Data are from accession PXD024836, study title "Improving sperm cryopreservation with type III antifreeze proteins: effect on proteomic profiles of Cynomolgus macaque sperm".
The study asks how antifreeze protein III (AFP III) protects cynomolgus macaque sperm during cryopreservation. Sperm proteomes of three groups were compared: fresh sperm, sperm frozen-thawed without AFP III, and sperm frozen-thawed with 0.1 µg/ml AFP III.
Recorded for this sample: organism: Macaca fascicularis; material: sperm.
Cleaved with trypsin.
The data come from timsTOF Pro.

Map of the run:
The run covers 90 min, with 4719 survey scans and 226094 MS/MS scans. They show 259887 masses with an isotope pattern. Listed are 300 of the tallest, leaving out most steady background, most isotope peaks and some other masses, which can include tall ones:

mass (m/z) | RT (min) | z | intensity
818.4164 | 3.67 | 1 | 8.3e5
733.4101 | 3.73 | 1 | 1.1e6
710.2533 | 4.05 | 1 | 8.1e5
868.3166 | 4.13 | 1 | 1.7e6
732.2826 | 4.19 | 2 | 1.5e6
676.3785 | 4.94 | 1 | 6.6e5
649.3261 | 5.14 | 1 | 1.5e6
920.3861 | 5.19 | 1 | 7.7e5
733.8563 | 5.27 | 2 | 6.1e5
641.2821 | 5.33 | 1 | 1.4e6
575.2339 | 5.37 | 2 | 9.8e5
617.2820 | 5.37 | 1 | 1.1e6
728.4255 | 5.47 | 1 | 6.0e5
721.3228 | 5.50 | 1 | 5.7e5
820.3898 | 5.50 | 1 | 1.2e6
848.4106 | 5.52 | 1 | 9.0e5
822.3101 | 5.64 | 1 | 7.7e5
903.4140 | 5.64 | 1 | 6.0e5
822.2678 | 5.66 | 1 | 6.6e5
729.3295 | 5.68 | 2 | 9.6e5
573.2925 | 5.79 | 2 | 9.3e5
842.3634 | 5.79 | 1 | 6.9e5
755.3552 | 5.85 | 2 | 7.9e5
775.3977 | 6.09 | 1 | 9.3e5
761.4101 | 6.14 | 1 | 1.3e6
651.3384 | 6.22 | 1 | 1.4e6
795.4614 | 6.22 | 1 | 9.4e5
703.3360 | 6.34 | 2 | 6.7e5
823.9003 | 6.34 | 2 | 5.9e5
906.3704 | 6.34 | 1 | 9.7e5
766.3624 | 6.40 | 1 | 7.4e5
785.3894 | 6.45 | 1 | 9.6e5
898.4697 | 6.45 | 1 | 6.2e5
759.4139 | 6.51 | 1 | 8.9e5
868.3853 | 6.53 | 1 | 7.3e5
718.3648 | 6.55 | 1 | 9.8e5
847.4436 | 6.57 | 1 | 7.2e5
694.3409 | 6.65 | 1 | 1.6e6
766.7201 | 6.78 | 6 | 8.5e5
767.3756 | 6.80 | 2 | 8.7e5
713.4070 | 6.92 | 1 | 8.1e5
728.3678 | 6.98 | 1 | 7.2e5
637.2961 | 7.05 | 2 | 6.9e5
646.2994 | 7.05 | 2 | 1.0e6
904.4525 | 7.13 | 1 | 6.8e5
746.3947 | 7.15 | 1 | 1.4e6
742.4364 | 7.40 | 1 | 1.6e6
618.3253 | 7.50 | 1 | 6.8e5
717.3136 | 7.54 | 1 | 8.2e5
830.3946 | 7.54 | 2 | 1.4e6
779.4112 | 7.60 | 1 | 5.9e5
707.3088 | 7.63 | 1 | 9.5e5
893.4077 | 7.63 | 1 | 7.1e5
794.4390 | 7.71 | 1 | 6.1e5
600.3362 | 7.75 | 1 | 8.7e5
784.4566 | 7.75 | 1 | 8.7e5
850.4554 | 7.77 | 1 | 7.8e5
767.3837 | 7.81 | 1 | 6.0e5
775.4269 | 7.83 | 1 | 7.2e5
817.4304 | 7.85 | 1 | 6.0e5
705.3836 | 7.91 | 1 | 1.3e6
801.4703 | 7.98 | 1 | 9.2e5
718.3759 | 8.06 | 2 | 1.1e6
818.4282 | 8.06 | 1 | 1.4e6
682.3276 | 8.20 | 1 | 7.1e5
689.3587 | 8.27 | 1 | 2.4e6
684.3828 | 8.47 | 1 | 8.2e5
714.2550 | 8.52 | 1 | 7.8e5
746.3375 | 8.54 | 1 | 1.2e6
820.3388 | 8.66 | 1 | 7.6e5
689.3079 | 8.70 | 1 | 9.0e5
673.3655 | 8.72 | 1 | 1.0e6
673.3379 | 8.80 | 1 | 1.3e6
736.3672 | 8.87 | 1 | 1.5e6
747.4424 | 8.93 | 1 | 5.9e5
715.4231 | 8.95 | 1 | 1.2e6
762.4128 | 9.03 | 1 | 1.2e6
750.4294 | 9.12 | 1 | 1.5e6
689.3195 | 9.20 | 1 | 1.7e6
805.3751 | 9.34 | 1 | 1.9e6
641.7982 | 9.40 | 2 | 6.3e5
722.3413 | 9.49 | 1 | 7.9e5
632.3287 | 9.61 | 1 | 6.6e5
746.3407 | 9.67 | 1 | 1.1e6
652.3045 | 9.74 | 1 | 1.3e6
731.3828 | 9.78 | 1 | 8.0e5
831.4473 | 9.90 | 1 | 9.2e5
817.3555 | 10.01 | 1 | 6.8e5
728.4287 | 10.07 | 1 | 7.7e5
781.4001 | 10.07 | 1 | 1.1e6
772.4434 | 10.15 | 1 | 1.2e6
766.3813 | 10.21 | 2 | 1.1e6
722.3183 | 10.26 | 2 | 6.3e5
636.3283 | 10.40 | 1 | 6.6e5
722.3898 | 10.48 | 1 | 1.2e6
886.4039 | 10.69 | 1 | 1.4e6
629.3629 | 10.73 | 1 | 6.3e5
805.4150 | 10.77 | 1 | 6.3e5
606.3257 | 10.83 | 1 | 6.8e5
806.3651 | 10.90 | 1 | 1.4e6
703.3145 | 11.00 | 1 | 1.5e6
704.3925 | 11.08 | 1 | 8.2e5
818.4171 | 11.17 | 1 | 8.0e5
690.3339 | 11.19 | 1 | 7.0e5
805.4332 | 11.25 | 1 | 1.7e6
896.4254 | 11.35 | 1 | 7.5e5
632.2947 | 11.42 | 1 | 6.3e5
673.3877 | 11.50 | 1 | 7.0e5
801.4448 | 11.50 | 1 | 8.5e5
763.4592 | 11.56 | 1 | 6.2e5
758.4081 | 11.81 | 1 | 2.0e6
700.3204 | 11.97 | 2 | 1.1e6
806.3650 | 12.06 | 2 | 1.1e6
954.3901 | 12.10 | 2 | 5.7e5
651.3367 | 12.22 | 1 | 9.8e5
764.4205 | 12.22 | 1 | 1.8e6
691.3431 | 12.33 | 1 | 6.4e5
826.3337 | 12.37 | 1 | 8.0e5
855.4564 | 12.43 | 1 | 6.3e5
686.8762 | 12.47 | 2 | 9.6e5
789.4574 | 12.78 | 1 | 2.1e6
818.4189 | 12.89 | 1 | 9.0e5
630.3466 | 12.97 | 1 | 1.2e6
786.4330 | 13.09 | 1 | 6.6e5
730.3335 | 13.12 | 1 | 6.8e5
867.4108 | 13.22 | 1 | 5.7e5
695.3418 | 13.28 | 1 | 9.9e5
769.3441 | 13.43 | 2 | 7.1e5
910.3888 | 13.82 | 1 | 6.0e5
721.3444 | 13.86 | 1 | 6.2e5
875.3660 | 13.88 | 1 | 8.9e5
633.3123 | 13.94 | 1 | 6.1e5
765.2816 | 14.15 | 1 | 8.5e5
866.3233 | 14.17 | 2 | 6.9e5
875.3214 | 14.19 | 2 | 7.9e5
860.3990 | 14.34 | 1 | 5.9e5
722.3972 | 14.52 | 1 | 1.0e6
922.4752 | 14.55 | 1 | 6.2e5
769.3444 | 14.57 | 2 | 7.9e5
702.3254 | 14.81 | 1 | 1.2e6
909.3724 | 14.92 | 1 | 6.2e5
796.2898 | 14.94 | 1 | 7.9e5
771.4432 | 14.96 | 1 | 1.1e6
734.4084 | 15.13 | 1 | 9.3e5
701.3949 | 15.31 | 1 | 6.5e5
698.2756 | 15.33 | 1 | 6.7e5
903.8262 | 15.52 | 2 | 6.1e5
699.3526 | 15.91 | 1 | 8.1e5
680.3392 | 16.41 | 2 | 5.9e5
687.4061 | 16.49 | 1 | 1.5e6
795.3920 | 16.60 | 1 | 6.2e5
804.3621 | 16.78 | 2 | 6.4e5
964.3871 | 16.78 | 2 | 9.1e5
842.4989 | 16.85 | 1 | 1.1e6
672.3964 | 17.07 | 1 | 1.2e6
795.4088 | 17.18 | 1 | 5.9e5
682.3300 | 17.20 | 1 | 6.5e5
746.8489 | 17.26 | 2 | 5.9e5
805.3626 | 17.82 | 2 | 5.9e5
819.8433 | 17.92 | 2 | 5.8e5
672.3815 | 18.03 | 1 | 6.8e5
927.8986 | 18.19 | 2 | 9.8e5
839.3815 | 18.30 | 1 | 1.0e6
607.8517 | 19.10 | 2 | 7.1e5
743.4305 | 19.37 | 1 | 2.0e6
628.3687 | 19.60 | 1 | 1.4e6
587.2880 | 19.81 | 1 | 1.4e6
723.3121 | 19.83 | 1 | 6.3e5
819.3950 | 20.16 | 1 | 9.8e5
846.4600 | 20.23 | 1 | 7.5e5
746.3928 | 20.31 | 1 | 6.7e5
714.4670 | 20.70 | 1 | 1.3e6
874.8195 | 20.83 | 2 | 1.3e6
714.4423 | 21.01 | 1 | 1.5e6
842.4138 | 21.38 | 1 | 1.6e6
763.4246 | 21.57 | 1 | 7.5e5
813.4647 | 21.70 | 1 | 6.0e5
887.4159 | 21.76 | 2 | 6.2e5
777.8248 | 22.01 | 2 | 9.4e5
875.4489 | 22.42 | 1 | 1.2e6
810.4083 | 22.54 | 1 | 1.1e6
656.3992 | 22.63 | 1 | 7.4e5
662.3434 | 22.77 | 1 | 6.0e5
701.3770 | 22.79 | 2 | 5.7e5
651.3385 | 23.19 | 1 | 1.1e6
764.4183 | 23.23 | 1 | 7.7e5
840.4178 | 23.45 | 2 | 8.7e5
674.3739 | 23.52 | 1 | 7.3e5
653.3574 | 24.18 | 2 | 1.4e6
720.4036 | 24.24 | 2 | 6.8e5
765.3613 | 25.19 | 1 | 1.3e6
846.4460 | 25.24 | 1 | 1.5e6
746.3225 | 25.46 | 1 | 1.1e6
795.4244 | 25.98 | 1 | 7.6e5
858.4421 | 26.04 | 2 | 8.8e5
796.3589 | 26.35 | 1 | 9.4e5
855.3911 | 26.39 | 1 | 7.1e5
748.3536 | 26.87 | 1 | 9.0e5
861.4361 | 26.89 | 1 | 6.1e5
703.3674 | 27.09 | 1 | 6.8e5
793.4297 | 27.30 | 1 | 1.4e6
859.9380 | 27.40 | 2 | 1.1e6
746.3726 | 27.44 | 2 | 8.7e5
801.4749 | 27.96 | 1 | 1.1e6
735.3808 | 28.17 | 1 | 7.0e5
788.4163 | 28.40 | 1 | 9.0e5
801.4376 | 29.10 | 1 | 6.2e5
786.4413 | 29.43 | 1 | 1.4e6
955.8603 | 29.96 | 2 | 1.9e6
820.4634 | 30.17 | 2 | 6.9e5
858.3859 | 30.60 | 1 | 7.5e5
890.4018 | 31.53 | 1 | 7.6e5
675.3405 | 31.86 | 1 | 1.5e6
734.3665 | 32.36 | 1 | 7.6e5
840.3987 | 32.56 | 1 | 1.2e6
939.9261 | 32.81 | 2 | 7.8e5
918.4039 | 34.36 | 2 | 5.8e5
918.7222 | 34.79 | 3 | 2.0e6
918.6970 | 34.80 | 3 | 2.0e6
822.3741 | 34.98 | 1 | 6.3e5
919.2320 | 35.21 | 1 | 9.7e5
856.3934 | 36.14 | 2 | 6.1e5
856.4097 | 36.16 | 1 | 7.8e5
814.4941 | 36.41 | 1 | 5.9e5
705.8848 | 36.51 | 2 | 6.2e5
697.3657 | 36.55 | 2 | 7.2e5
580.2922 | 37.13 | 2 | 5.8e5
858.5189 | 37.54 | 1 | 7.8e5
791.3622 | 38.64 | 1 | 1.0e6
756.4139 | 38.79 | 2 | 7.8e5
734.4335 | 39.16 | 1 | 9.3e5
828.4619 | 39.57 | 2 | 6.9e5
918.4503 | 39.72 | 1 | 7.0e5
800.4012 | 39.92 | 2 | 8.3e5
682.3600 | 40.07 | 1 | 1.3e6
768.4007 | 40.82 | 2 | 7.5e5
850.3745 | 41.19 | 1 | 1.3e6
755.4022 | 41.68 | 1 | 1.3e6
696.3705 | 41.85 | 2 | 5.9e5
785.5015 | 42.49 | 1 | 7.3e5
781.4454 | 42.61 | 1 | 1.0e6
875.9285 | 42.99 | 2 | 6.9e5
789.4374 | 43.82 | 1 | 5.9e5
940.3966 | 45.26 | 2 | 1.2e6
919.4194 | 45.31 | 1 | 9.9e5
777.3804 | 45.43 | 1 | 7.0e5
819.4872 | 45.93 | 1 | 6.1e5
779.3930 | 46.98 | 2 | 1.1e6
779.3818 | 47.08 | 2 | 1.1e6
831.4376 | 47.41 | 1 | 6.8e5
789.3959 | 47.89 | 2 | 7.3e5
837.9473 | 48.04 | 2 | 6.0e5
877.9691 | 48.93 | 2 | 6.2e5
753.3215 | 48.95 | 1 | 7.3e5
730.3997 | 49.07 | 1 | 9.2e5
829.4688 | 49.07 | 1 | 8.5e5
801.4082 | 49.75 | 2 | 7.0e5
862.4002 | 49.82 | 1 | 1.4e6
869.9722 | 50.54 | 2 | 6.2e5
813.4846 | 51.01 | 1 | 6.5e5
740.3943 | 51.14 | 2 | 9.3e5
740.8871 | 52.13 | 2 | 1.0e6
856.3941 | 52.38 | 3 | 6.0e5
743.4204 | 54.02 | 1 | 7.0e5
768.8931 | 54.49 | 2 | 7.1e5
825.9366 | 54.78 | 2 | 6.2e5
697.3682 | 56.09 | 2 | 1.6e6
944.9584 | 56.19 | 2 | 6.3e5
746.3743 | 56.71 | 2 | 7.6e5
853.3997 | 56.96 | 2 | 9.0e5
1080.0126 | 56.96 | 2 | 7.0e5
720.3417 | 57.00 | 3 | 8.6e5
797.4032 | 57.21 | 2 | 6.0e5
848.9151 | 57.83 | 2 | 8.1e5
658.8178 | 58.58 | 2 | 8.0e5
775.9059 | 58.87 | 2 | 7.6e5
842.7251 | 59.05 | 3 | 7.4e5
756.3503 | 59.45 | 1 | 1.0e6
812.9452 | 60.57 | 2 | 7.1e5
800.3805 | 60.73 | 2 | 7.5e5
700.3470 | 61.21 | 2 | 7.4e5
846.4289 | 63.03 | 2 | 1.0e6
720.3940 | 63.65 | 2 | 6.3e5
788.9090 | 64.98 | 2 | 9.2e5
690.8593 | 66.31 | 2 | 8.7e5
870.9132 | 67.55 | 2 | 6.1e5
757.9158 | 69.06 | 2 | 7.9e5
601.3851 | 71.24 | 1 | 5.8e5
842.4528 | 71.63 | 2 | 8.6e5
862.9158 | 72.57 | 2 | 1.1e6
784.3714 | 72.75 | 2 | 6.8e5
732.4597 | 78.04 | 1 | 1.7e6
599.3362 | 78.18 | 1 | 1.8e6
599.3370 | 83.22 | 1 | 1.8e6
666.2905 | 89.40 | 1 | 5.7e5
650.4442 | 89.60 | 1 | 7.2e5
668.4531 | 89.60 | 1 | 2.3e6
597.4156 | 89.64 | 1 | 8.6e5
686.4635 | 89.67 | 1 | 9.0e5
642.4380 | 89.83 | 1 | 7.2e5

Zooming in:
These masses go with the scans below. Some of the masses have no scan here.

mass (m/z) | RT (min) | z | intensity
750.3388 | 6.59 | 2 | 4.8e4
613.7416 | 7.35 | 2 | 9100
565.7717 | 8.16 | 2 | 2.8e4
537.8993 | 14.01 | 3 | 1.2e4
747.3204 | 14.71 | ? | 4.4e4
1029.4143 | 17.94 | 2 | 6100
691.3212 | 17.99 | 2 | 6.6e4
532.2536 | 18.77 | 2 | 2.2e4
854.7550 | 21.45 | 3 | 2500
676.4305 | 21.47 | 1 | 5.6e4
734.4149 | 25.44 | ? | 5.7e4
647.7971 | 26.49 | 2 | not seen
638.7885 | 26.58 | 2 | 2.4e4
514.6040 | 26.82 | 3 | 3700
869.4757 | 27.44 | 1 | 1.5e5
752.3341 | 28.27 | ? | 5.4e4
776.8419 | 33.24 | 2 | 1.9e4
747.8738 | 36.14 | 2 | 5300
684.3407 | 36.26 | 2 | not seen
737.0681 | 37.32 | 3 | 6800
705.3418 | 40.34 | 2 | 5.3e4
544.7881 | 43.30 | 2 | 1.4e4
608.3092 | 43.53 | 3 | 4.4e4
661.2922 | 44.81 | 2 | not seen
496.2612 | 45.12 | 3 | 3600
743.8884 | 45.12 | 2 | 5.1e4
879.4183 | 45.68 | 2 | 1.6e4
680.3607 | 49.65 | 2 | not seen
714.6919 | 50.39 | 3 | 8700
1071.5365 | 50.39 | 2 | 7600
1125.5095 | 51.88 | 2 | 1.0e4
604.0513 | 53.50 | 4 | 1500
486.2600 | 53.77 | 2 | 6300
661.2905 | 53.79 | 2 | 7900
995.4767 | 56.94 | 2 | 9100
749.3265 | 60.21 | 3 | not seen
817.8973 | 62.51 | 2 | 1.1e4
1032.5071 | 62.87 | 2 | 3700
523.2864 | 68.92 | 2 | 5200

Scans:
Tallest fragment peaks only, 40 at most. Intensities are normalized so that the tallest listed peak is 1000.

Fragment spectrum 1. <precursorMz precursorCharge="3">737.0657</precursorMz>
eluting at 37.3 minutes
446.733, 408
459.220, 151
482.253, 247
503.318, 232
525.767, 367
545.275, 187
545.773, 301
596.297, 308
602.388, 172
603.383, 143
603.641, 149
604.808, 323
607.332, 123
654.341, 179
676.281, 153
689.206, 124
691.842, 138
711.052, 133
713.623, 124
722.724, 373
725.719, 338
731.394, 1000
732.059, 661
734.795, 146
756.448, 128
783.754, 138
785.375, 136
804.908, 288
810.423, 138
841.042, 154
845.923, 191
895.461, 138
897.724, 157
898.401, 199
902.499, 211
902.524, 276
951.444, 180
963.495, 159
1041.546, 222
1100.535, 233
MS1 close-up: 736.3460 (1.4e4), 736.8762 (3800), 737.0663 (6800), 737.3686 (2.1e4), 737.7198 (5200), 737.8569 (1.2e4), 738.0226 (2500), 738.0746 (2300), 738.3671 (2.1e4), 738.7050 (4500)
Rank 1: KPMVLGHEASGTVEK(carb)VGSLVK
Confidence: less likely, 35%
Matched peaks: 446.733 b8^2 | 482.253 b9^2 | 503.318 y5 | 525.767 b10^2 | 545.275 b11-H2O^2 | 545.773 b11-NH3^2 | 596.297 b12-NH3^2 | 602.388 y6 | 604.808 b12^2 | 654.341 b13^2 | 731.394 parent-NH3^3 | 756.448 y7-NH3 | 902.524 y8 | 963.495 b9

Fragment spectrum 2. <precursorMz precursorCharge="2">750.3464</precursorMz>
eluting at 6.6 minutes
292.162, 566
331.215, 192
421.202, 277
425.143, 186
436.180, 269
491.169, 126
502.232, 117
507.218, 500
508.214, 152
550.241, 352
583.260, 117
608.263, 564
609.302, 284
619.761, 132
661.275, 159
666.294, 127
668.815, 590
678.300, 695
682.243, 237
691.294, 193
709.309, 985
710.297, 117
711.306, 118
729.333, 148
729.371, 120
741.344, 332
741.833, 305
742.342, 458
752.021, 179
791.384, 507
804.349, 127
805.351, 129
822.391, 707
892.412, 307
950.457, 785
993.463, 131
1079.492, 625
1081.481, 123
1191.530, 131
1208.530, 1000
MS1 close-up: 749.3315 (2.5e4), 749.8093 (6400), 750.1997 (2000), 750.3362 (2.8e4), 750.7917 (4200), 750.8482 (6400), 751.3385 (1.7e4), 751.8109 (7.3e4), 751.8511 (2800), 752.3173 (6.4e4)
Rank 1: YKEEQLTTAC(cam)EK
Confidence: almost certain, 99%
Matched peaks: 292.162 b2 | 421.202 b3 | 436.180 y3 | 507.218 y4 | 550.241 b4 | 608.263 y5 | 661.275 b5-NH3 | 668.815 y11^2 | 678.300 b5 | 691.294 y6-H2O | 709.309 y6 | 741.344 parent-H2O^2 | 741.833 parent-NH3^2 | 791.384 b6 | 822.391 y7 | 950.457 y8 | 1079.492 y9 | 1208.530 y10

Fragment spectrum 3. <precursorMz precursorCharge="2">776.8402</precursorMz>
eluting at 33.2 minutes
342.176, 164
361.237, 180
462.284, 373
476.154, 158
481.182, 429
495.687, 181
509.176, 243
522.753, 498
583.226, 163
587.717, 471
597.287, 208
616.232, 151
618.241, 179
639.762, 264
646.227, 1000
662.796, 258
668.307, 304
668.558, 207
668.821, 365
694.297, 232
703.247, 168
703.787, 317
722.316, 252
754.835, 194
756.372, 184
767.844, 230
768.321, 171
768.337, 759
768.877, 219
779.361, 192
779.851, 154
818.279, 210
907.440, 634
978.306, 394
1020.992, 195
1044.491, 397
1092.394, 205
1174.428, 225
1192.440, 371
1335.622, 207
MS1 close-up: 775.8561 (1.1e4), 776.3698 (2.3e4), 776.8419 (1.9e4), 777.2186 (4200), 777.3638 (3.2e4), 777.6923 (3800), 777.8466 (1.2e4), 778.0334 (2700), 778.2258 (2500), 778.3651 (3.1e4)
Rank 1: GC(cam)SGFHGDC(cam)LTLTK
Confidence: almost certain, 99%
Matched peaks: 361.237 y3 | 462.284 y4 | 481.182 a5 | 509.176 b5 | 522.753 y9^2 | 587.717 b11-H2O^2 | 618.241 a6 | 646.227 b6 | 668.307 y12^2 | 703.247 b7 | 703.787 b13^2 | 767.844 parent-H2O^2 | 768.337 parent-NH3^2 | 818.279 b8 | 907.440 y8 | 978.306 b9 | 1044.491 y9 | 1174.428 b11-H2O | 1192.440 b11 | 1335.622 y12

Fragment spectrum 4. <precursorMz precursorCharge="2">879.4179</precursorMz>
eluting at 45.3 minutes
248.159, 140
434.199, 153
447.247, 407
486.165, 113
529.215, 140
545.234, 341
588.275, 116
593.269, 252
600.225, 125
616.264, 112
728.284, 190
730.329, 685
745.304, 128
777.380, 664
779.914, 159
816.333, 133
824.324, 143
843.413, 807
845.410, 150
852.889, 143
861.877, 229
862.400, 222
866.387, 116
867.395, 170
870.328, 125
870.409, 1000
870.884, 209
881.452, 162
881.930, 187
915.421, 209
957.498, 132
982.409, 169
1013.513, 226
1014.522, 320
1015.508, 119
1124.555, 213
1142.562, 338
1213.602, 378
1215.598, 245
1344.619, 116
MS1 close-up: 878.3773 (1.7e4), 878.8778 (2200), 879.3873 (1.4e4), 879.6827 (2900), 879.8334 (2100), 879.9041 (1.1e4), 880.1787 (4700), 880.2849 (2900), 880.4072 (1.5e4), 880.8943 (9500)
Rank 1: EAVNMAEGIIHDTETK
Confidence: highly likely, 90%
Matched peaks: 248.159 y2 | 545.234 b5 | 588.275 a6 | 593.269 y5 | 616.264 b6 | 728.284 b7-NH3 | 730.329 y6 | 745.304 b7 | 843.413 y7 | 870.409 parent-H2O^2 | 870.884 parent-NH3^2 | 915.421 b9 | 1013.513 y9 | 1124.555 y10-H2O | 1142.562 y10 | 1213.602 y11 | 1344.619 y12

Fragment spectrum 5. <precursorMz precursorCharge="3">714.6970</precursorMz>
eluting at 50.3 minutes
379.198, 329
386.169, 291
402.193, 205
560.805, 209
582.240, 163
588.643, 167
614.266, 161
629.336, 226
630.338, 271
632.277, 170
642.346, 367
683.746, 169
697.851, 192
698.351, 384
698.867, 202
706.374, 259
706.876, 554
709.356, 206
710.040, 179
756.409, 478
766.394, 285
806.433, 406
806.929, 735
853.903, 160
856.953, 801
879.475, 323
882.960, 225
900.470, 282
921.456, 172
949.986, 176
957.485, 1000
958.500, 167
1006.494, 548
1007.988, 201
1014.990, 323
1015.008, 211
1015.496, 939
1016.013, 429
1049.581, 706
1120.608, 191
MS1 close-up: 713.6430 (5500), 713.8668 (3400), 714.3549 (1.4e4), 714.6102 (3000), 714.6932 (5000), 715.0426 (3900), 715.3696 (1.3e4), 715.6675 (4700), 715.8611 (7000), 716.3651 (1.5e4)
Rank 1: LDNSTTVQYAGLLHHLTMK
Confidence: almost certain, 99%
Matched peaks: 379.198 y3 | 560.805 y10^2 | 614.266 b6-H2O | 629.336 y5 | 632.277 b6 | 642.346 y11^2 | 697.851 y12-NH3^2 | 706.374 y12^2 | 766.394 y6 | 806.433 y14^2 | 806.929 y14^2 iso1 | 856.953 y15^2 | 879.475 y7 | 900.470 y16^2 | 957.485 y17^2 | 1006.494 y18-NH3^2 | 1015.008 y18^2 | 1049.581 y9 | 1120.608 y10

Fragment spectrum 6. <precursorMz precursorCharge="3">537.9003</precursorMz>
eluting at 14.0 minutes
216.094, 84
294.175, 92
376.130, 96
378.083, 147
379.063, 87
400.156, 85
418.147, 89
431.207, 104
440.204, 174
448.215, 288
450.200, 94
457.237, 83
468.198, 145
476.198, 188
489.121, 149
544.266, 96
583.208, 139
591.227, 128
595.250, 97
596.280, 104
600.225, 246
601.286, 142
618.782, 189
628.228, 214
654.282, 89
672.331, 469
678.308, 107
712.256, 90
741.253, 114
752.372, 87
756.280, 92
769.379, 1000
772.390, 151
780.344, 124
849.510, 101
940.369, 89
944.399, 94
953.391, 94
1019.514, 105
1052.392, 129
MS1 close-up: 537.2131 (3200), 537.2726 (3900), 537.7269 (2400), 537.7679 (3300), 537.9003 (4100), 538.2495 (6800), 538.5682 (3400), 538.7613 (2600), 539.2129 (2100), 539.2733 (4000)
Rank 1: SQC(cam)GC(cam)LHPAGSYFK
Confidence: almost certain, 99%
Matched peaks: 216.094 b2 | 294.175 y2 | 376.130 b3 | 378.083 int(C(cam)GC(cam)) | 440.204 y3-NH3 | 457.237 y3 | 468.198 int(GC(cam)LH) | 544.266 y4 | 601.286 y5 | 618.782 y11^2 | 672.331 y6 | 769.379 y7 | 940.369 b8 | 1019.514 y9

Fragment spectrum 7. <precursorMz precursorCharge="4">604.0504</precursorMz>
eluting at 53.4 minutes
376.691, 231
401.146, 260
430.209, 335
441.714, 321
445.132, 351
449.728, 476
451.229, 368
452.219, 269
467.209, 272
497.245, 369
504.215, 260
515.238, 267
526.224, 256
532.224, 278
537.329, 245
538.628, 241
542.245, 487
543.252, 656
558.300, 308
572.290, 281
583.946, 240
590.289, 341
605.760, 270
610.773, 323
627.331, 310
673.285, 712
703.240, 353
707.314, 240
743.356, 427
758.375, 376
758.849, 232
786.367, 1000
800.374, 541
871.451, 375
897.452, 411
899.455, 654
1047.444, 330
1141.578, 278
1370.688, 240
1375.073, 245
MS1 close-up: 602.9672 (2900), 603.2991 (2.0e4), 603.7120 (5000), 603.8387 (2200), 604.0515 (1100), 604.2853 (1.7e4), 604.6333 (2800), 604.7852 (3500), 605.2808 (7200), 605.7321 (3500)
Rank 1: LMC(cam)RPQIIELLDMGETTHQK
Confidence: highly likely, 90%
Matched peaks: 441.714 b7-NH3^2 | 542.245 int(C(cam)RPQ) | 543.252 b4-H2O | 743.356 y6 | 758.375 a6 | 786.367 b6 | 800.374 y7 | 871.451 a7 | 899.455 b7 | 1141.578 b9

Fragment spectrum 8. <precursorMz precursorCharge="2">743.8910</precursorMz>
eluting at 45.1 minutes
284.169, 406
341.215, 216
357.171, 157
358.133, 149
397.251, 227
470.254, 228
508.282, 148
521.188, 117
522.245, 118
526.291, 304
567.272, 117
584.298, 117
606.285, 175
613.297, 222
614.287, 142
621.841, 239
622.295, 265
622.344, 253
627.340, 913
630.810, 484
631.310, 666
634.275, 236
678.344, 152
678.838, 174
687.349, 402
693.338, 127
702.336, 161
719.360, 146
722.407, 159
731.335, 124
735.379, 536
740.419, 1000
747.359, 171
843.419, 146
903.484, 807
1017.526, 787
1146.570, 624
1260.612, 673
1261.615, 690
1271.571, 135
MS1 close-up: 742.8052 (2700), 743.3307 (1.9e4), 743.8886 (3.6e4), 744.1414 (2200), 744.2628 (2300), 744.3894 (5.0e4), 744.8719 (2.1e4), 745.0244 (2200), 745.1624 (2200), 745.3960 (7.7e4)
Rank 1: ILNENYLTELHK
Confidence: almost certain, 99%
Matched peaks: 284.169 y2 | 341.215 b3 | 357.171 int(LNE) | 358.133 int(NEN) | 397.251 y3 | 470.254 b4 | 508.282 y4-H2O | 526.291 y4 | 567.272 b5-NH3 | 584.298 b5 | 622.295 y10-NH3^2 | 627.340 y5 | 630.810 y10^2 | 631.310 y10^2 iso1 | 678.344 y11-H2O^2 | 678.838 y11-NH3^2 | 687.349 y11^2 | 719.360 a6 | 722.407 y6-H2O | 735.379 parent-NH3^2 | 740.419 y6 | 747.359 b6 | 843.419 b7-NH3 | 903.484 y7 | 1017.526 y8 | 1146.570 y9 | 1260.612 y10 | 1261.615 y10 iso1

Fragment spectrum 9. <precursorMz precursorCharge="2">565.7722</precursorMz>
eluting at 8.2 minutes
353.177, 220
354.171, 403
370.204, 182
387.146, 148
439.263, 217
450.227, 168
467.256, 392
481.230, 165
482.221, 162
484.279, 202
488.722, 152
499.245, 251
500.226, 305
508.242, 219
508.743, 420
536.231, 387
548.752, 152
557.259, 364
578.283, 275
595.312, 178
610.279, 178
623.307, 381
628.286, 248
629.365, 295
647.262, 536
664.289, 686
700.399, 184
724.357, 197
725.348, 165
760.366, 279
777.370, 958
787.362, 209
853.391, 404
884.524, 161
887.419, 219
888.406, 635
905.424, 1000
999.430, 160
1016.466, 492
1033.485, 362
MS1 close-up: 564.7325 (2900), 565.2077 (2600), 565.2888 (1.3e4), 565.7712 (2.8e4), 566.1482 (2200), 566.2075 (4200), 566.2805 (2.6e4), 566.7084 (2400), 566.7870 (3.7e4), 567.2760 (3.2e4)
Rank 1: PQQLQEEMK
Confidence: almost certain, 99%
Matched peaks: 354.171 b3 | 370.204 int(QQL) | 387.146 int(QEE) | 439.263 a4 | 450.227 b4-NH3 | 467.256 b4 | 499.245 int(QLQE) | 500.226 int(LQEE) | 508.242 y8-H2O^2 | 536.231 y4 | 557.259 parent-NH3^2 | 578.283 b5-NH3 | 595.312 b5 | 647.262 y5-NH3 | 664.289 y5 | 724.357 b6 | 777.370 y6 | 853.391 b7 | 887.419 y7-H2O | 888.406 y7-NH3 | 905.424 y7 | 1016.466 y8-NH3 | 1033.485 y8

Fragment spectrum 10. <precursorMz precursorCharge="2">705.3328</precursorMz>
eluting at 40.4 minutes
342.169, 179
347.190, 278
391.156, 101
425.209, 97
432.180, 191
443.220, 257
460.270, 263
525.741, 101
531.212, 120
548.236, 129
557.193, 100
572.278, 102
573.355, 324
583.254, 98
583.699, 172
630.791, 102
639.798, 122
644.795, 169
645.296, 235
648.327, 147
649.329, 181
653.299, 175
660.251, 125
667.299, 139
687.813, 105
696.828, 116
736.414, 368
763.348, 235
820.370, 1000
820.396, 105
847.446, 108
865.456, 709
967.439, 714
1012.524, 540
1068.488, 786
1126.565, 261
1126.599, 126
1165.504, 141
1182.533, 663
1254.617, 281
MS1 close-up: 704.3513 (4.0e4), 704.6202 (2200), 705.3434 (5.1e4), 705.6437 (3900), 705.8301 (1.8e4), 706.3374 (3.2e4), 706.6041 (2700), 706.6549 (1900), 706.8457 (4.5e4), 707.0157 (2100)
Rank 1: NLNTFGDSWEVK
Confidence: almost certain, 99%
Matched peaks: 342.169 b3 | 425.209 b4-H2O | 443.220 b4 | 525.741 y9-H2O^2 | 572.278 b5-H2O | 583.254 y10-NH3^2 | 639.798 y11-NH3^2 | 648.327 y5 | 763.348 y6 | 820.370 y7 | 967.439 y8 | 1068.488 y9 | 1165.504 y10-NH3 | 1182.533 y10

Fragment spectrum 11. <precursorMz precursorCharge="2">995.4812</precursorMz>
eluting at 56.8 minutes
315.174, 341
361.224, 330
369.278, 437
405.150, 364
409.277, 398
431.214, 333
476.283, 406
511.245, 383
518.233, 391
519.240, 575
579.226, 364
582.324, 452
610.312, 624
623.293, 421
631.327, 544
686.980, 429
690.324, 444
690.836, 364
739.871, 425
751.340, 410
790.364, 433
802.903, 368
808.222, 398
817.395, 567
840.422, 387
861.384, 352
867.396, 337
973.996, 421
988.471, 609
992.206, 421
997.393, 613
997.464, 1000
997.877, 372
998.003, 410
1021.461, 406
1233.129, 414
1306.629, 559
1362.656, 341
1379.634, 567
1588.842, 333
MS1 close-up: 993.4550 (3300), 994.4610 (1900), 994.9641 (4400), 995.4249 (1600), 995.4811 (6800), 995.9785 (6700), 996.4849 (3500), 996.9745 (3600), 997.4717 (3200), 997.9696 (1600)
Rank 1: SLFYVPDTKPSMFDVSR selected as M+1
Confidence: about even, 45%
Matched peaks: 361.224 y3 | 511.245 b4 | 610.312 b5 | 690.324 y12^2 | 739.871 y13^2 | 1379.634 y12

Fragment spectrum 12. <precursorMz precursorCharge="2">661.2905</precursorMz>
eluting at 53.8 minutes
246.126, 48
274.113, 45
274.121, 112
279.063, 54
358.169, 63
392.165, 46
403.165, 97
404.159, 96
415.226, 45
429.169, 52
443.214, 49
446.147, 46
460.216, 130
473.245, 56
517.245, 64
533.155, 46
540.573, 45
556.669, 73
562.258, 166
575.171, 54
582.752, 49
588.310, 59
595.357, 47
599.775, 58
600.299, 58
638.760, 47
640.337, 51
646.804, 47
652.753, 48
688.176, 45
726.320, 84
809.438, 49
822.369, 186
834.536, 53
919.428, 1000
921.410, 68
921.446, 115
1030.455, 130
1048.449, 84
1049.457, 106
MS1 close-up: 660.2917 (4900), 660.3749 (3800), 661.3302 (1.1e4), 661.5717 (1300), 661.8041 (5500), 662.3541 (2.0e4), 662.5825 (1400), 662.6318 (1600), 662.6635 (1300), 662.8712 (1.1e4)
Rank 1: C(cam)LEPPYTGPC(cam)K
Confidence: more likely than not, 75%
Matched peaks: 246.126 a2 | 274.121 b2 | 403.165 b3 | 460.216 y8^2 | 562.258 y5 | 822.369 y7 | 919.428 y8 | 1030.455 y9-H2O | 1048.449 y9 | 1049.457 y9 iso1

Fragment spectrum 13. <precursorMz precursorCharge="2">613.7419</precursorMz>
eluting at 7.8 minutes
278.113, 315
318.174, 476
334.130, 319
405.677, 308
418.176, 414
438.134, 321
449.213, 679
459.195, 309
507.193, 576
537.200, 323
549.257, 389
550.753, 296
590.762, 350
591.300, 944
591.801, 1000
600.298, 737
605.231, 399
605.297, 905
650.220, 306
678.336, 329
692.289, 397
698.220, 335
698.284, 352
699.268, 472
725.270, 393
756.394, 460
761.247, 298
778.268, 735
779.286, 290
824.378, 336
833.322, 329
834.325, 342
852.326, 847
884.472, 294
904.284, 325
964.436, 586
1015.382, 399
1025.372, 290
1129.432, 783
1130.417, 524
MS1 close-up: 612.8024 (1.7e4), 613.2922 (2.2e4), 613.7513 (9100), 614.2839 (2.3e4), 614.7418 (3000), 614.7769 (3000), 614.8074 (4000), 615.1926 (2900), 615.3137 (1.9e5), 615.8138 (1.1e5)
Rank 1: PNYC(cam)DQMGNK
Confidence: almost certain, 99%
Matched peaks: 318.174 y3 | 449.213 y4 | 605.231 parent-NH3^2 | 650.220 b5 | 692.289 y6 | 761.247 b6-NH3 | 778.268 b6 | 834.325 y7-H2O | 852.326 y7 | 1015.382 y8 | 1129.432 y9

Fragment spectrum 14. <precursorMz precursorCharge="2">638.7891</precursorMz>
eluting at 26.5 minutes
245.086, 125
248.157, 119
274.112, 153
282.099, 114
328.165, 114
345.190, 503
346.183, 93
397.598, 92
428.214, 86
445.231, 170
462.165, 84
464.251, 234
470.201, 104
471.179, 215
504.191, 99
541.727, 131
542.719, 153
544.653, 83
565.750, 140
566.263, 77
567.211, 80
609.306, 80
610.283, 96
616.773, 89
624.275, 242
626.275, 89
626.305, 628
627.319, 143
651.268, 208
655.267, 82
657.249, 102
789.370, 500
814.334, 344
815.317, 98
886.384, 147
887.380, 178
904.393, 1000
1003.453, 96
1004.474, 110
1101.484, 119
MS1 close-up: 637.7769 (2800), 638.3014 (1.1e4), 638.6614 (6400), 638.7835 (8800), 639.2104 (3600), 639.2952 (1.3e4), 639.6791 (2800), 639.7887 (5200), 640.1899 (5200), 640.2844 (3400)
Rank 1: GFS(-h2o)VDYYNTTK
Confidence: highly likely, 85%
Matched peaks: 248.157 y2 | 274.112 b3 | 445.231 y4-H2O | 470.201 b5-H2O | 610.283 y10^2 | 626.305 y5 | 651.268 b6 | 789.370 y6 | 814.334 b7 | 886.384 y7-H2O | 887.380 y7-NH3 | 904.393 y7 | 1003.453 y8

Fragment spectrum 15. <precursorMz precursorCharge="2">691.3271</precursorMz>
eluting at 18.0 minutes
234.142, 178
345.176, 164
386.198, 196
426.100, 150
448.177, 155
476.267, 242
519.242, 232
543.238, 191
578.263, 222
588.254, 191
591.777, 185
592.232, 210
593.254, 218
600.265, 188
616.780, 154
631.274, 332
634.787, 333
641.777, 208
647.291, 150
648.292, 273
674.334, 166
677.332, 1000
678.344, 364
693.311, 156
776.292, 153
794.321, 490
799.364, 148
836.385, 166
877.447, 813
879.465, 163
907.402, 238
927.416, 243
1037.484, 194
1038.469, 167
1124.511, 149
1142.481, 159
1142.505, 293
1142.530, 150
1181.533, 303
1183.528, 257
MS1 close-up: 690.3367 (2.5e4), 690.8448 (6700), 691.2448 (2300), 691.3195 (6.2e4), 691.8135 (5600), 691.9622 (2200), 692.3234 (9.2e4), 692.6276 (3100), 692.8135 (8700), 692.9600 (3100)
Rank 1: LSGSC(cam)SLNSLESK
Confidence: almost certain, 99%
Matched peaks: 234.142 y2 | 345.176 b4 | 448.177 int(SC(cam)SL) | 476.267 y4 | 519.242 y9^2 | 592.232 b6 | 634.787 y12^2 | 677.332 y6 | 877.447 y8 | 1037.484 y9 | 1124.511 y10 | 1181.533 y11
Probably mixed in: GSTDNLM(ox)DDIER/2 at m/z 691.29, with 588.254 b6 | 647.291 y5 | 794.321 y6 | 907.402 y7

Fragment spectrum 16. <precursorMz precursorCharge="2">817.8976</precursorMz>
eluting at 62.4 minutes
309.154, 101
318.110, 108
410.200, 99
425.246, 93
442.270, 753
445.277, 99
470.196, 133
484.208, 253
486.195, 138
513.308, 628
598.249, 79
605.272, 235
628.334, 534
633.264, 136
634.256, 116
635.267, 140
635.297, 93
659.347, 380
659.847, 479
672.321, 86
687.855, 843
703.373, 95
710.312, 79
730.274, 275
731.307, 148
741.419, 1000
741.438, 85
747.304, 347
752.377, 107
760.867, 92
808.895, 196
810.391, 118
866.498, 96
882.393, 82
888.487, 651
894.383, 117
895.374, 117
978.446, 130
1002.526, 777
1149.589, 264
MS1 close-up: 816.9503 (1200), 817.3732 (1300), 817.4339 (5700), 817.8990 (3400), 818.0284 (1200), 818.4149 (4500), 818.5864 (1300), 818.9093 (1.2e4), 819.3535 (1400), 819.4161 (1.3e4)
Rank 1: MEGPAFNFLDAPAVR
Confidence: almost certain, 99%
Matched peaks: 318.110 b3 | 425.246 y4-NH3 | 442.270 y4 | 486.195 b5 | 513.308 y5 | 605.272 a6 | 628.334 y6 | 633.264 b6 | 659.347 y12^2 | 659.847 y12^2 iso1 | 687.855 y13^2 | 730.274 b7-NH3 | 741.419 y7 | 747.304 b7 | 752.377 y14^2 | 808.895 parent-H2O^2 | 888.487 y8 | 894.383 b8 | 1002.526 y9 | 1149.589 y10

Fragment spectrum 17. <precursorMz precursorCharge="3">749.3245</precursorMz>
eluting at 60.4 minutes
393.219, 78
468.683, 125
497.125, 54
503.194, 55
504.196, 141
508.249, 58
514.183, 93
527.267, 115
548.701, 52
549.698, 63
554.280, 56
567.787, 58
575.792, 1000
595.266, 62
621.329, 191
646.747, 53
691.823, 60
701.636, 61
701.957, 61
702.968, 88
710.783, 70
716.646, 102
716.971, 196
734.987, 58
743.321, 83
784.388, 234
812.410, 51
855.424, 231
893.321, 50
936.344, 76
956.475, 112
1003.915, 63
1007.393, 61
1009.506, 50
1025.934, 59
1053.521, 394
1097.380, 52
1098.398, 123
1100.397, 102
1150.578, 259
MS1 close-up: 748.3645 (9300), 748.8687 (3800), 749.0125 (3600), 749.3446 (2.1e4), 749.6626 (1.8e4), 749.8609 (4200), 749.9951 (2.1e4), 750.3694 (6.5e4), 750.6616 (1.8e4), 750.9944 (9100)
Rank 1: unknown

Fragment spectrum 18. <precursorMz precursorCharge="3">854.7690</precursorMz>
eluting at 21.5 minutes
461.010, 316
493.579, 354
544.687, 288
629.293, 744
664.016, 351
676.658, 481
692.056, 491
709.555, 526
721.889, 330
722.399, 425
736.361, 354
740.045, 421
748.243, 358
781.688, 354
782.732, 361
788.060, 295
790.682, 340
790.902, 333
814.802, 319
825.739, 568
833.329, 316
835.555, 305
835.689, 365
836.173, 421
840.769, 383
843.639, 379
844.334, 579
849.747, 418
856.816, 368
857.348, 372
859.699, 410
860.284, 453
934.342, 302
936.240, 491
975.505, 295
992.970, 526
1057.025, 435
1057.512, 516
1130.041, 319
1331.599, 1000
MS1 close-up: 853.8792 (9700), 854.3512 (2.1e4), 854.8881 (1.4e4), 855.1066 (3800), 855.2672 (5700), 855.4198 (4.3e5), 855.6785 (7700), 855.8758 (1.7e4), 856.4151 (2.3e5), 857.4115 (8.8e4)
Rank 1: ALHQYNQQHHPLLLEC(cam)KYVK(carb)
Confidence: less likely, 30%
Close rivals: ALHQYNQQHHPLLLEC(cam)K(carb)YVK, less likely, 5%
Matched peaks under the best match: 629.293 b10^2 | 721.889 y11^2 | 790.902 b13^2 | 975.505 y15^2 | 1057.025 y16^2

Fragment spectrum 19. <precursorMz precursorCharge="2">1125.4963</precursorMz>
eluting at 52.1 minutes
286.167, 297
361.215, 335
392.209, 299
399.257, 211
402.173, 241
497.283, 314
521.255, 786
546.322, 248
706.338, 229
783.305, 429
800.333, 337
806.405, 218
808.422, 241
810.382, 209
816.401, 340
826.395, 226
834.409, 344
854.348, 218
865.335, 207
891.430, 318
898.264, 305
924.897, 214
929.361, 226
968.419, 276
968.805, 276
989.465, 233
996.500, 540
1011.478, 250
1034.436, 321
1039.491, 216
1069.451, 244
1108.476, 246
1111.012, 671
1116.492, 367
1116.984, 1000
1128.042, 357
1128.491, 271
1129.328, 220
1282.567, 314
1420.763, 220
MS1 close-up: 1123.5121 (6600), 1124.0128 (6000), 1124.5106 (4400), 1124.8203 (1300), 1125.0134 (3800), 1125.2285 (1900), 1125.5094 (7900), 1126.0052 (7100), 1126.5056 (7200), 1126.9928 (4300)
Rank 1: LATIFC(cam)QGFEDC(cam)SSIESSAK
Confidence: highly likely, 90%
Matched peaks: 392.209 y4 | 399.257 b4 | 521.255 y5 | 546.322 b5 | 816.401 b7-H2O | 834.409 b7 | 891.430 b8 | 968.419 y9 | 1116.492 parent-H2O^2 | 1116.984 parent-NH3^2 | 1282.567 b11

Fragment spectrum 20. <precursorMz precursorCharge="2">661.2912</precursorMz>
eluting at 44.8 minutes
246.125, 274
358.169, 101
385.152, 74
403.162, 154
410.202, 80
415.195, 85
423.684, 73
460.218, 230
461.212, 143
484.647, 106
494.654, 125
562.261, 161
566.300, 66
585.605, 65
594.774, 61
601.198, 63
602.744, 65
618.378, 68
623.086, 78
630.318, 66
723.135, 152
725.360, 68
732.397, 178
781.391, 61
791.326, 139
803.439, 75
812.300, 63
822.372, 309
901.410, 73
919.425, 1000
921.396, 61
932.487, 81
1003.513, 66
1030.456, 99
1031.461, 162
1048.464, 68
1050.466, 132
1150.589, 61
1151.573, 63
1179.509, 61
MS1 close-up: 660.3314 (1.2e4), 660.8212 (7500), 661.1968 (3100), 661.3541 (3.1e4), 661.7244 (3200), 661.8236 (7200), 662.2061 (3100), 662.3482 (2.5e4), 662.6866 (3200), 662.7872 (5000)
Rank 1: C(cam)LEPPYTGPC(cam)K
Confidence: almost certain, 99%
Matched peaks: 246.125 a2 | 385.152 b3-H2O | 403.162 b3 | 460.218 y8^2 | 461.212 y4 | 562.261 y5 | 822.372 y7 | 901.410 y8-H2O | 919.425 y8 | 1030.456 y9-H2O | 1048.464 y9

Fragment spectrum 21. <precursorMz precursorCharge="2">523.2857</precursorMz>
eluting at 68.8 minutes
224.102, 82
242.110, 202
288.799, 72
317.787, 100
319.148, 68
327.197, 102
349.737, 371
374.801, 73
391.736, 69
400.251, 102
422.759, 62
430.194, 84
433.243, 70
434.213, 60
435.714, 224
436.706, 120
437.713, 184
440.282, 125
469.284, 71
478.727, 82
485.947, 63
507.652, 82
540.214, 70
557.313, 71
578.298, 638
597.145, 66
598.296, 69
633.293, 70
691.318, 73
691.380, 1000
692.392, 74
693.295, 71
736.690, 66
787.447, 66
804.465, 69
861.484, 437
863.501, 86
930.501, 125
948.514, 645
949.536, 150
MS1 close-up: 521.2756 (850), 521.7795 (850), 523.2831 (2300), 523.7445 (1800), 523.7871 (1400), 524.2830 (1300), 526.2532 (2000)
Rank 1: PSGILGAFQR
Confidence: almost certain, 99%
Matched peaks: 224.102 b3-H2O | 242.110 b3 | 578.298 y5 | 691.380 y6 | 804.465 y7 | 861.484 y8 | 930.501 y9-H2O | 948.514 y9

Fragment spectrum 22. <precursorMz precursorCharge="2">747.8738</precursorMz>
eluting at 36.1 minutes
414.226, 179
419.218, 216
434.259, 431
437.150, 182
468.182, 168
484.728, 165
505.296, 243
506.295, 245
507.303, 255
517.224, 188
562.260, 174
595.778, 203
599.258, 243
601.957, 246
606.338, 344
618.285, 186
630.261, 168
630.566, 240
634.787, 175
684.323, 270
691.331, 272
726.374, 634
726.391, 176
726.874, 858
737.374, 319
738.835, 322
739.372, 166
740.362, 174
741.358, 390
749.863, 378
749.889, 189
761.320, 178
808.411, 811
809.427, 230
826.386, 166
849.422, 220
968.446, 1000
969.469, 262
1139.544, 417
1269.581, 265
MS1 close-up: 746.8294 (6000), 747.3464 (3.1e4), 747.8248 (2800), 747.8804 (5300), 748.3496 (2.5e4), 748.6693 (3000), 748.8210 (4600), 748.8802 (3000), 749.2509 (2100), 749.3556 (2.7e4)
Rank 1: LLEK(carb)C(cam)AMTALSSK
Confidence: highly likely, 90%
Matched peaks: 434.259 y4 | 484.728 y9^2 | 505.296 y5 | 606.338 y6 | 634.787 y11^2 | 691.331 y12^2 | 737.374 y7 | 739.372 parent-NH3^2 | 740.362 b6-H2O | 741.358 b6-NH3 | 808.411 y8 | 968.446 y9 | 1139.544 y10

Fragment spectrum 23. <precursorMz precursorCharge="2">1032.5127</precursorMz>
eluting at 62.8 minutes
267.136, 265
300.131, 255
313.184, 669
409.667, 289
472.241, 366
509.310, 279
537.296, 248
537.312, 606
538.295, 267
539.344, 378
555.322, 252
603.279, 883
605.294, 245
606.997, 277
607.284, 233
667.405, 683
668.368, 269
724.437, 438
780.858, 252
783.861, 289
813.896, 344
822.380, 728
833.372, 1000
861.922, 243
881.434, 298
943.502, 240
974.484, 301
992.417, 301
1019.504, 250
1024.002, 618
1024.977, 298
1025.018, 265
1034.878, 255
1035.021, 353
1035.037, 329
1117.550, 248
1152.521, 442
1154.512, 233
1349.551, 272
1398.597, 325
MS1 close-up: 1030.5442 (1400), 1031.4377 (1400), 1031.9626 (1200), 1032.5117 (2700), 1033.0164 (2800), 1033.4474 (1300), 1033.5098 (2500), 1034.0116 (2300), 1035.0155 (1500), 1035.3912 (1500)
Rank 1: QAIQILGGMGYVTEMPAER
Confidence: more likely than not, 70%
Matched peaks: 313.184 b3 | 472.241 y4 | 537.296 b5-NH3 | 603.279 y5 | 667.405 b6 | 833.372 y7 | 1152.521 y10

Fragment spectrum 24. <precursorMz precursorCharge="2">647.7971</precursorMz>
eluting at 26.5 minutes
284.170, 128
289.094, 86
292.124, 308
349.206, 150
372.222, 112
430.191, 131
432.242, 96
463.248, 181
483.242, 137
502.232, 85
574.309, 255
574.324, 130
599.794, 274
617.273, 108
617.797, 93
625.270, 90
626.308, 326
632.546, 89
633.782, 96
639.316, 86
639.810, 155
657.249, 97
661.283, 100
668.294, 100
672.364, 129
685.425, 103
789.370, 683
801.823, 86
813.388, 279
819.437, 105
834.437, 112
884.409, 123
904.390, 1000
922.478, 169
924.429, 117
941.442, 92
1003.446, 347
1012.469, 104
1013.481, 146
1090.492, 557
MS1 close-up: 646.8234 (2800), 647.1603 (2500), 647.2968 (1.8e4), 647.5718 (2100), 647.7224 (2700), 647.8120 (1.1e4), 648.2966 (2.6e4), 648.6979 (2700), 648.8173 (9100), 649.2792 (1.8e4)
Compared with scan 14, the neutral mass is about 18.02 Da heavier. Shared peaks include that scan's y5, y6, y7 and y8. Moved by the same mass: that scan's b3 to 292.124.
Rank 1: GFSVDYYNTTK
Confidence: almost certain, 99%
Matched peaks: 292.124 b3 | 349.206 y3 | 463.248 y4 | 502.232 y8^2 | 626.308 y5 | 789.370 y6 | 904.390 y7 | 1003.446 y8 | 1090.492 y9

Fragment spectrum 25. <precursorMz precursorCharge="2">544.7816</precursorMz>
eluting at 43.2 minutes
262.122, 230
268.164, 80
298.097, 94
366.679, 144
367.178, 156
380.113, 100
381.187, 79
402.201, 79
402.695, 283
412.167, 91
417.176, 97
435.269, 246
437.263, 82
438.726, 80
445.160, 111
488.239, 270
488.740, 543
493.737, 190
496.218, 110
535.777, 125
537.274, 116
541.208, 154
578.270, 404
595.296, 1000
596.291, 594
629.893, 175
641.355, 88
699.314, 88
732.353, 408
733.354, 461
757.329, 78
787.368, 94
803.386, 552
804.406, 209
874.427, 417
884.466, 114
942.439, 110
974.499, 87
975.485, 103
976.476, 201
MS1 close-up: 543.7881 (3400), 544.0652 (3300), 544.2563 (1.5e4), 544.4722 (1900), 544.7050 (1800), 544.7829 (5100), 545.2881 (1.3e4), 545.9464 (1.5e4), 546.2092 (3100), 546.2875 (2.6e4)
Rank 1: LTAAHC(cam)FLR
Confidence: almost certain, 99%
Matched peaks: 268.164 b3-H2O | 366.679 y5^2 | 381.187 int(TAAH) | 402.201 y6^2 | 435.269 y3 | 445.160 int(HC(cam)F) | 488.239 y8^2 | 535.777 parent-H2O^2 | 578.270 y4-NH3 | 595.296 y4 | 732.353 y5 | 803.386 y6 | 874.427 y7 | 975.485 y8

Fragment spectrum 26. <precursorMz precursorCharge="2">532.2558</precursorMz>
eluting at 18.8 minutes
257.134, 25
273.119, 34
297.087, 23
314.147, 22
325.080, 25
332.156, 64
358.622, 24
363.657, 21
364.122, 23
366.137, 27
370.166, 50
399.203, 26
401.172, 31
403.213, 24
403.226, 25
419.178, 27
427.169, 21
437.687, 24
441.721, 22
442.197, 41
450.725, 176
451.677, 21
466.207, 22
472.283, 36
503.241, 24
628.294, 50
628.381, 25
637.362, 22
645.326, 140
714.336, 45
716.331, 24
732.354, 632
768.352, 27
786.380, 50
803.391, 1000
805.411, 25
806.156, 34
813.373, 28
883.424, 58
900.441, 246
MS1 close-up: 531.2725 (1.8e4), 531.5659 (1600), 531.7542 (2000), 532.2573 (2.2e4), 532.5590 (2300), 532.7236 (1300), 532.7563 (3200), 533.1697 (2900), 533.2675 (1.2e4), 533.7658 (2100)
Rank 1: YPASNQLDR
Confidence: almost certain, 99%
Matched peaks: 273.119 y2-NH3 | 314.147 b3-H2O | 332.156 b3 | 370.166 int(PASN) | 401.172 int(ASNQ) | 403.226 y3 | 441.721 y8-H2O^2 | 450.725 y8^2 | 628.294 y5-NH3 | 645.326 y5 | 732.354 y6 | 803.391 y7 | 883.424 y8-NH3 | 900.441 y8

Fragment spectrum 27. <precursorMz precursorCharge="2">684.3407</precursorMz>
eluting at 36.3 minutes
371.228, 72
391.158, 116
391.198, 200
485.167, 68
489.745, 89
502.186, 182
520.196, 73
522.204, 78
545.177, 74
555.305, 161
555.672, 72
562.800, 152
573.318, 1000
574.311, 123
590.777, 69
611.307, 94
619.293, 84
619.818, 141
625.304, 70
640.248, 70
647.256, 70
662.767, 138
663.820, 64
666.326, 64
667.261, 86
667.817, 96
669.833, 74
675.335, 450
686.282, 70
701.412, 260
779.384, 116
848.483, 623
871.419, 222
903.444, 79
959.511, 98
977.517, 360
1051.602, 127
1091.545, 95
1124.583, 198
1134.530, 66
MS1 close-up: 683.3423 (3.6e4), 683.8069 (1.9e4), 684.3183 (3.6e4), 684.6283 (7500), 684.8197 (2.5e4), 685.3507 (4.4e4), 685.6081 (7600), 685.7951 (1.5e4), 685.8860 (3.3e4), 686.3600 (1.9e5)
Rank 1: ENFEFKPELSK
Confidence: almost certain, 99%
Matched peaks: 391.158 b3 | 502.186 b4-H2O | 520.196 b4 | 555.305 y5-H2O | 562.800 y9^2 | 573.318 y5 | 611.307 y10-NH3^2 | 619.818 y10^2 | 667.261 b5 | 675.335 parent-H2O^2 | 701.412 y6 | 848.483 y7 | 959.511 y8-H2O | 977.517 y8 | 1124.583 y9 | 1134.530 b9

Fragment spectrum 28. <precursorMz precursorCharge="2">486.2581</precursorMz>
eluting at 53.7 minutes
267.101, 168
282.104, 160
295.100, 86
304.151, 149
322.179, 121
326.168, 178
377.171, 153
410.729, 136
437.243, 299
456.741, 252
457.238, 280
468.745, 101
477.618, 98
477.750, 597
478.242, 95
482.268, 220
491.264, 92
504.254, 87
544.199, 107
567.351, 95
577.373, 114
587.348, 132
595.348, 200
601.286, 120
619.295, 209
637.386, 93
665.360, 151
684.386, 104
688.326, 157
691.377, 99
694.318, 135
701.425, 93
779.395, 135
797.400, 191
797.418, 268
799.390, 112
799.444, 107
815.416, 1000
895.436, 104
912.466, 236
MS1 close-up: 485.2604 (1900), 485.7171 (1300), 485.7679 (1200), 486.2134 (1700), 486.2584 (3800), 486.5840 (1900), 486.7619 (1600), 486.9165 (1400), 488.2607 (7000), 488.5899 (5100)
Rank 1: RPVELSDR
Confidence: highly likely, 90%
Matched peaks: 326.168 int(PVE) | 377.171 y3 | 477.750 parent-NH3^2 | 482.268 b4 | 567.351 a5 | 595.348 b5 | 601.286 y5-H2O | 619.295 y5 | 665.360 b6-NH3 | 779.395 b7-H2O | 797.418 b7 | 815.416 y7

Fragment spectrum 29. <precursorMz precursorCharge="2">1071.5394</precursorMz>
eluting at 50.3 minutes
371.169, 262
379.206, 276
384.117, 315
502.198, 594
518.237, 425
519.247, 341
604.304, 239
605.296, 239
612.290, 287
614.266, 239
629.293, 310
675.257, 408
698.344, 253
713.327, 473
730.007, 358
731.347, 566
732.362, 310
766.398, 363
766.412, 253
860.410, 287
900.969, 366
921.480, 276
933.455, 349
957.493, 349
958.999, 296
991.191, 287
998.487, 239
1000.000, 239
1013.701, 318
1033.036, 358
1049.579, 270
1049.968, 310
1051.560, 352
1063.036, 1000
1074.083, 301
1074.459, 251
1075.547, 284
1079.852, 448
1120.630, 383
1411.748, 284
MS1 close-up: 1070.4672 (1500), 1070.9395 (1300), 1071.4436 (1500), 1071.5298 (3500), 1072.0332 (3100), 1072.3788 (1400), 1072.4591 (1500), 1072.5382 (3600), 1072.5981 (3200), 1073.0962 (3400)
Same neutral mass as scan 5, at another charge and at about the same time. The peaks in common include that scan's y3, y6, y9, y10 and y17^2.
Rank 1: LDNSTTVQYAGLLHHLTMK
Confidence: highly likely, 85%
Matched peaks: 379.206 y3 | 614.266 b6-H2O | 731.347 b7 | 766.398 y6 | 957.493 y17^2 | 998.487 b18^2 | 1049.579 y9 | 1063.036 parent-NH3^2 | 1120.630 y10 | 1411.748 y12

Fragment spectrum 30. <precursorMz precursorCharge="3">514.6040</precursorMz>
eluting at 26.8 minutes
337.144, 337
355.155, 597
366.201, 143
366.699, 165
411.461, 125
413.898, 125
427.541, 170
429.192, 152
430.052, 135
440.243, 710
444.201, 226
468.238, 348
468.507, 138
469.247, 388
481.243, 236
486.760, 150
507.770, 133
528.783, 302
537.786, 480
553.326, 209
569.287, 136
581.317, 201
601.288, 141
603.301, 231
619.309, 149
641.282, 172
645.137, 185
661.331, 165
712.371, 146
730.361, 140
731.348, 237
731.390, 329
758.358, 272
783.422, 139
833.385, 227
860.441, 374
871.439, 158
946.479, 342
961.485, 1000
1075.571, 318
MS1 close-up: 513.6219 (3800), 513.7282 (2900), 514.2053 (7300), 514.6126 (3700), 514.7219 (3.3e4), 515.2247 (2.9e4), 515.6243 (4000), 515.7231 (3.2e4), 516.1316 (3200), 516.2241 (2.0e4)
Rank 1: (pyro)-EKDILTELREEGK
Confidence: less likely, 35%
Matched peaks: 337.144 b3-H2O | 355.155 b3 | 366.201 y6^2 | 440.243 a4 | 444.201 y4-H2O | 468.238 b4 | 481.243 y8^2 | 528.783 y9-H2O^2 | 537.786 y9^2 | 553.326 a5 | 581.317 b5 | 601.288 y5-NH3 | 661.331 b11-NH3^2 | 731.390 y6 | 860.441 y7 | 961.485 y8

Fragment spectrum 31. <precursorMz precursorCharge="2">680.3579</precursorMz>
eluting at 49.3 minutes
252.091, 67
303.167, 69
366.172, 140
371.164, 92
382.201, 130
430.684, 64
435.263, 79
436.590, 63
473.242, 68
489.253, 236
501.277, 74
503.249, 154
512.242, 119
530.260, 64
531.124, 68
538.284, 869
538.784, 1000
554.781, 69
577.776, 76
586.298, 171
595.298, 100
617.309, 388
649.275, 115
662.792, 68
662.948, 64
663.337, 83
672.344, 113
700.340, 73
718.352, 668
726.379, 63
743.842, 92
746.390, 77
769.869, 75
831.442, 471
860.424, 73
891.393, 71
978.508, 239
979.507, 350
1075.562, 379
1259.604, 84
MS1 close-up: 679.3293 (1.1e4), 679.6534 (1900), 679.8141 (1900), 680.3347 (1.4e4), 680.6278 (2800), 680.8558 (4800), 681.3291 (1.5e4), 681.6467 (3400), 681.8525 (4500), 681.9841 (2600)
Rank 1: LGNPFLTQWQR
Confidence: almost certain, 99%
Matched peaks: 489.253 y3 | 512.242 b5-NH3 | 538.284 y8^2 | 538.784 y8^2 iso1 | 586.298 y9-H2O^2 | 617.309 y4 | 718.352 y5 | 726.379 b7-NH3 | 831.442 y6 | 978.508 y7 | 1075.562 y8

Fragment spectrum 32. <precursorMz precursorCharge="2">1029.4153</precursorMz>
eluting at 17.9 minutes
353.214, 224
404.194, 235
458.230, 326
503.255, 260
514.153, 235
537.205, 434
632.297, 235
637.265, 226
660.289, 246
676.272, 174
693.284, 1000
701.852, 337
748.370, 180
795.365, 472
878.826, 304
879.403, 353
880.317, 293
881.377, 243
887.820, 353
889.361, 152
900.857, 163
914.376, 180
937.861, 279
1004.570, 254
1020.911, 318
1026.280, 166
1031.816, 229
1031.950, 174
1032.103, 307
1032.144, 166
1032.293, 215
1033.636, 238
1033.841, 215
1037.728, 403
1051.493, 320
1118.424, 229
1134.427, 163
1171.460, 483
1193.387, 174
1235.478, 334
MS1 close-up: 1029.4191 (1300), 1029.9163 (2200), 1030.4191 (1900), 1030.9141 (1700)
Rank 1: ALVC(cam)SEYTC(cam)SGHGVC(cam)DSR
Confidence: highly likely, 85%
Matched peaks: 537.205 y4 | 632.297 a6 | 660.289 b6 | 676.272 y6-NH3 | 693.284 y6 | 878.826 y15-H2O^2 | 887.820 y15^2 | 1020.911 parent-NH3^2 | 1134.427 y10 | 1171.460 b10 | 1235.478 y11

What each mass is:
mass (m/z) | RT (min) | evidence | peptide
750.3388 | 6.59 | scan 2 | YKEEQLTTAC(cam)EK
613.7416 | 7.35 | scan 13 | PNYC(cam)DQMGNK
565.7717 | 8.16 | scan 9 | PQQLQEEMK
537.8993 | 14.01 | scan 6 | SQC(cam)GC(cam)LHPAGSYFK
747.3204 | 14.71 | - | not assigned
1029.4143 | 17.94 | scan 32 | ALVC(cam)SEYTC(cam)SGHGVC(cam)DSR
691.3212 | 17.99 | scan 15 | LSGSC(cam)SLNSLESK
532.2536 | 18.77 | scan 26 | YPASNQLDR
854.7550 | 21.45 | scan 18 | ALHQYNQQHHPLLLEC(cam)KYVK(carb) (only a guess)
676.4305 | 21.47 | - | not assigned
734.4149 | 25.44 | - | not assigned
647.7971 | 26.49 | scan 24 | GFSVDYYNTTK
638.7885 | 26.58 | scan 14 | GFS(-h2o)VDYYNTTK
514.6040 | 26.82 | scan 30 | (pyro)-EKDILTELREEGK (only a guess)
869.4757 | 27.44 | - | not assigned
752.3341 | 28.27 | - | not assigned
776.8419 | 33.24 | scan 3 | GC(cam)SGFHGDC(cam)LTLTK
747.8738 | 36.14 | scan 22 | LLEK(carb)C(cam)AMTALSSK
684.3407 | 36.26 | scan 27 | ENFEFKPELSK
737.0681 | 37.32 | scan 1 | KPMVLGHEASGTVEK(carb)VGSLVK (only a guess)
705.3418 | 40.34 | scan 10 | NLNTFGDSWEVK
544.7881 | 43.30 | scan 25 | LTAAHC(cam)FLR
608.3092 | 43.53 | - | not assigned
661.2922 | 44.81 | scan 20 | C(cam)LEPPYTGPC(cam)K
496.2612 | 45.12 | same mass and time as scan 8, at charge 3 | ILNENYLTELHK
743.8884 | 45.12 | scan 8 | ILNENYLTELHK
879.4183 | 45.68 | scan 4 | EAVNMAEGIIHDTETK
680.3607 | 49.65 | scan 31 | LGNPFLTQWQR
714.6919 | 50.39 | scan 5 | LDNSTTVQYAGLLHHLTMK
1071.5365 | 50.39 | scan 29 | LDNSTTVQYAGLLHHLTMK
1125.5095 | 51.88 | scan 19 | LATIFC(cam)QGFEDC(cam)SSIESSAK
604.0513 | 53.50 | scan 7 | LMC(cam)RPQIIELLDMGETTHQK
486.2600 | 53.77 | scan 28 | RPVELSDR
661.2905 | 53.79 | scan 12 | C(cam)LEPPYTGPC(cam)K (uncertain)
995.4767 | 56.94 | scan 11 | SLFYVPDTKPSMFDVSR selected as M+1 (only a guess)
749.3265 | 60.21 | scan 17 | not assigned
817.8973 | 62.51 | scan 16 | MEGPAFNFLDAPAVR
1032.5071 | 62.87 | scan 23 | QAIQILGGMGYVTEMPAER (uncertain)
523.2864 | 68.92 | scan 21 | PSGILGAFQR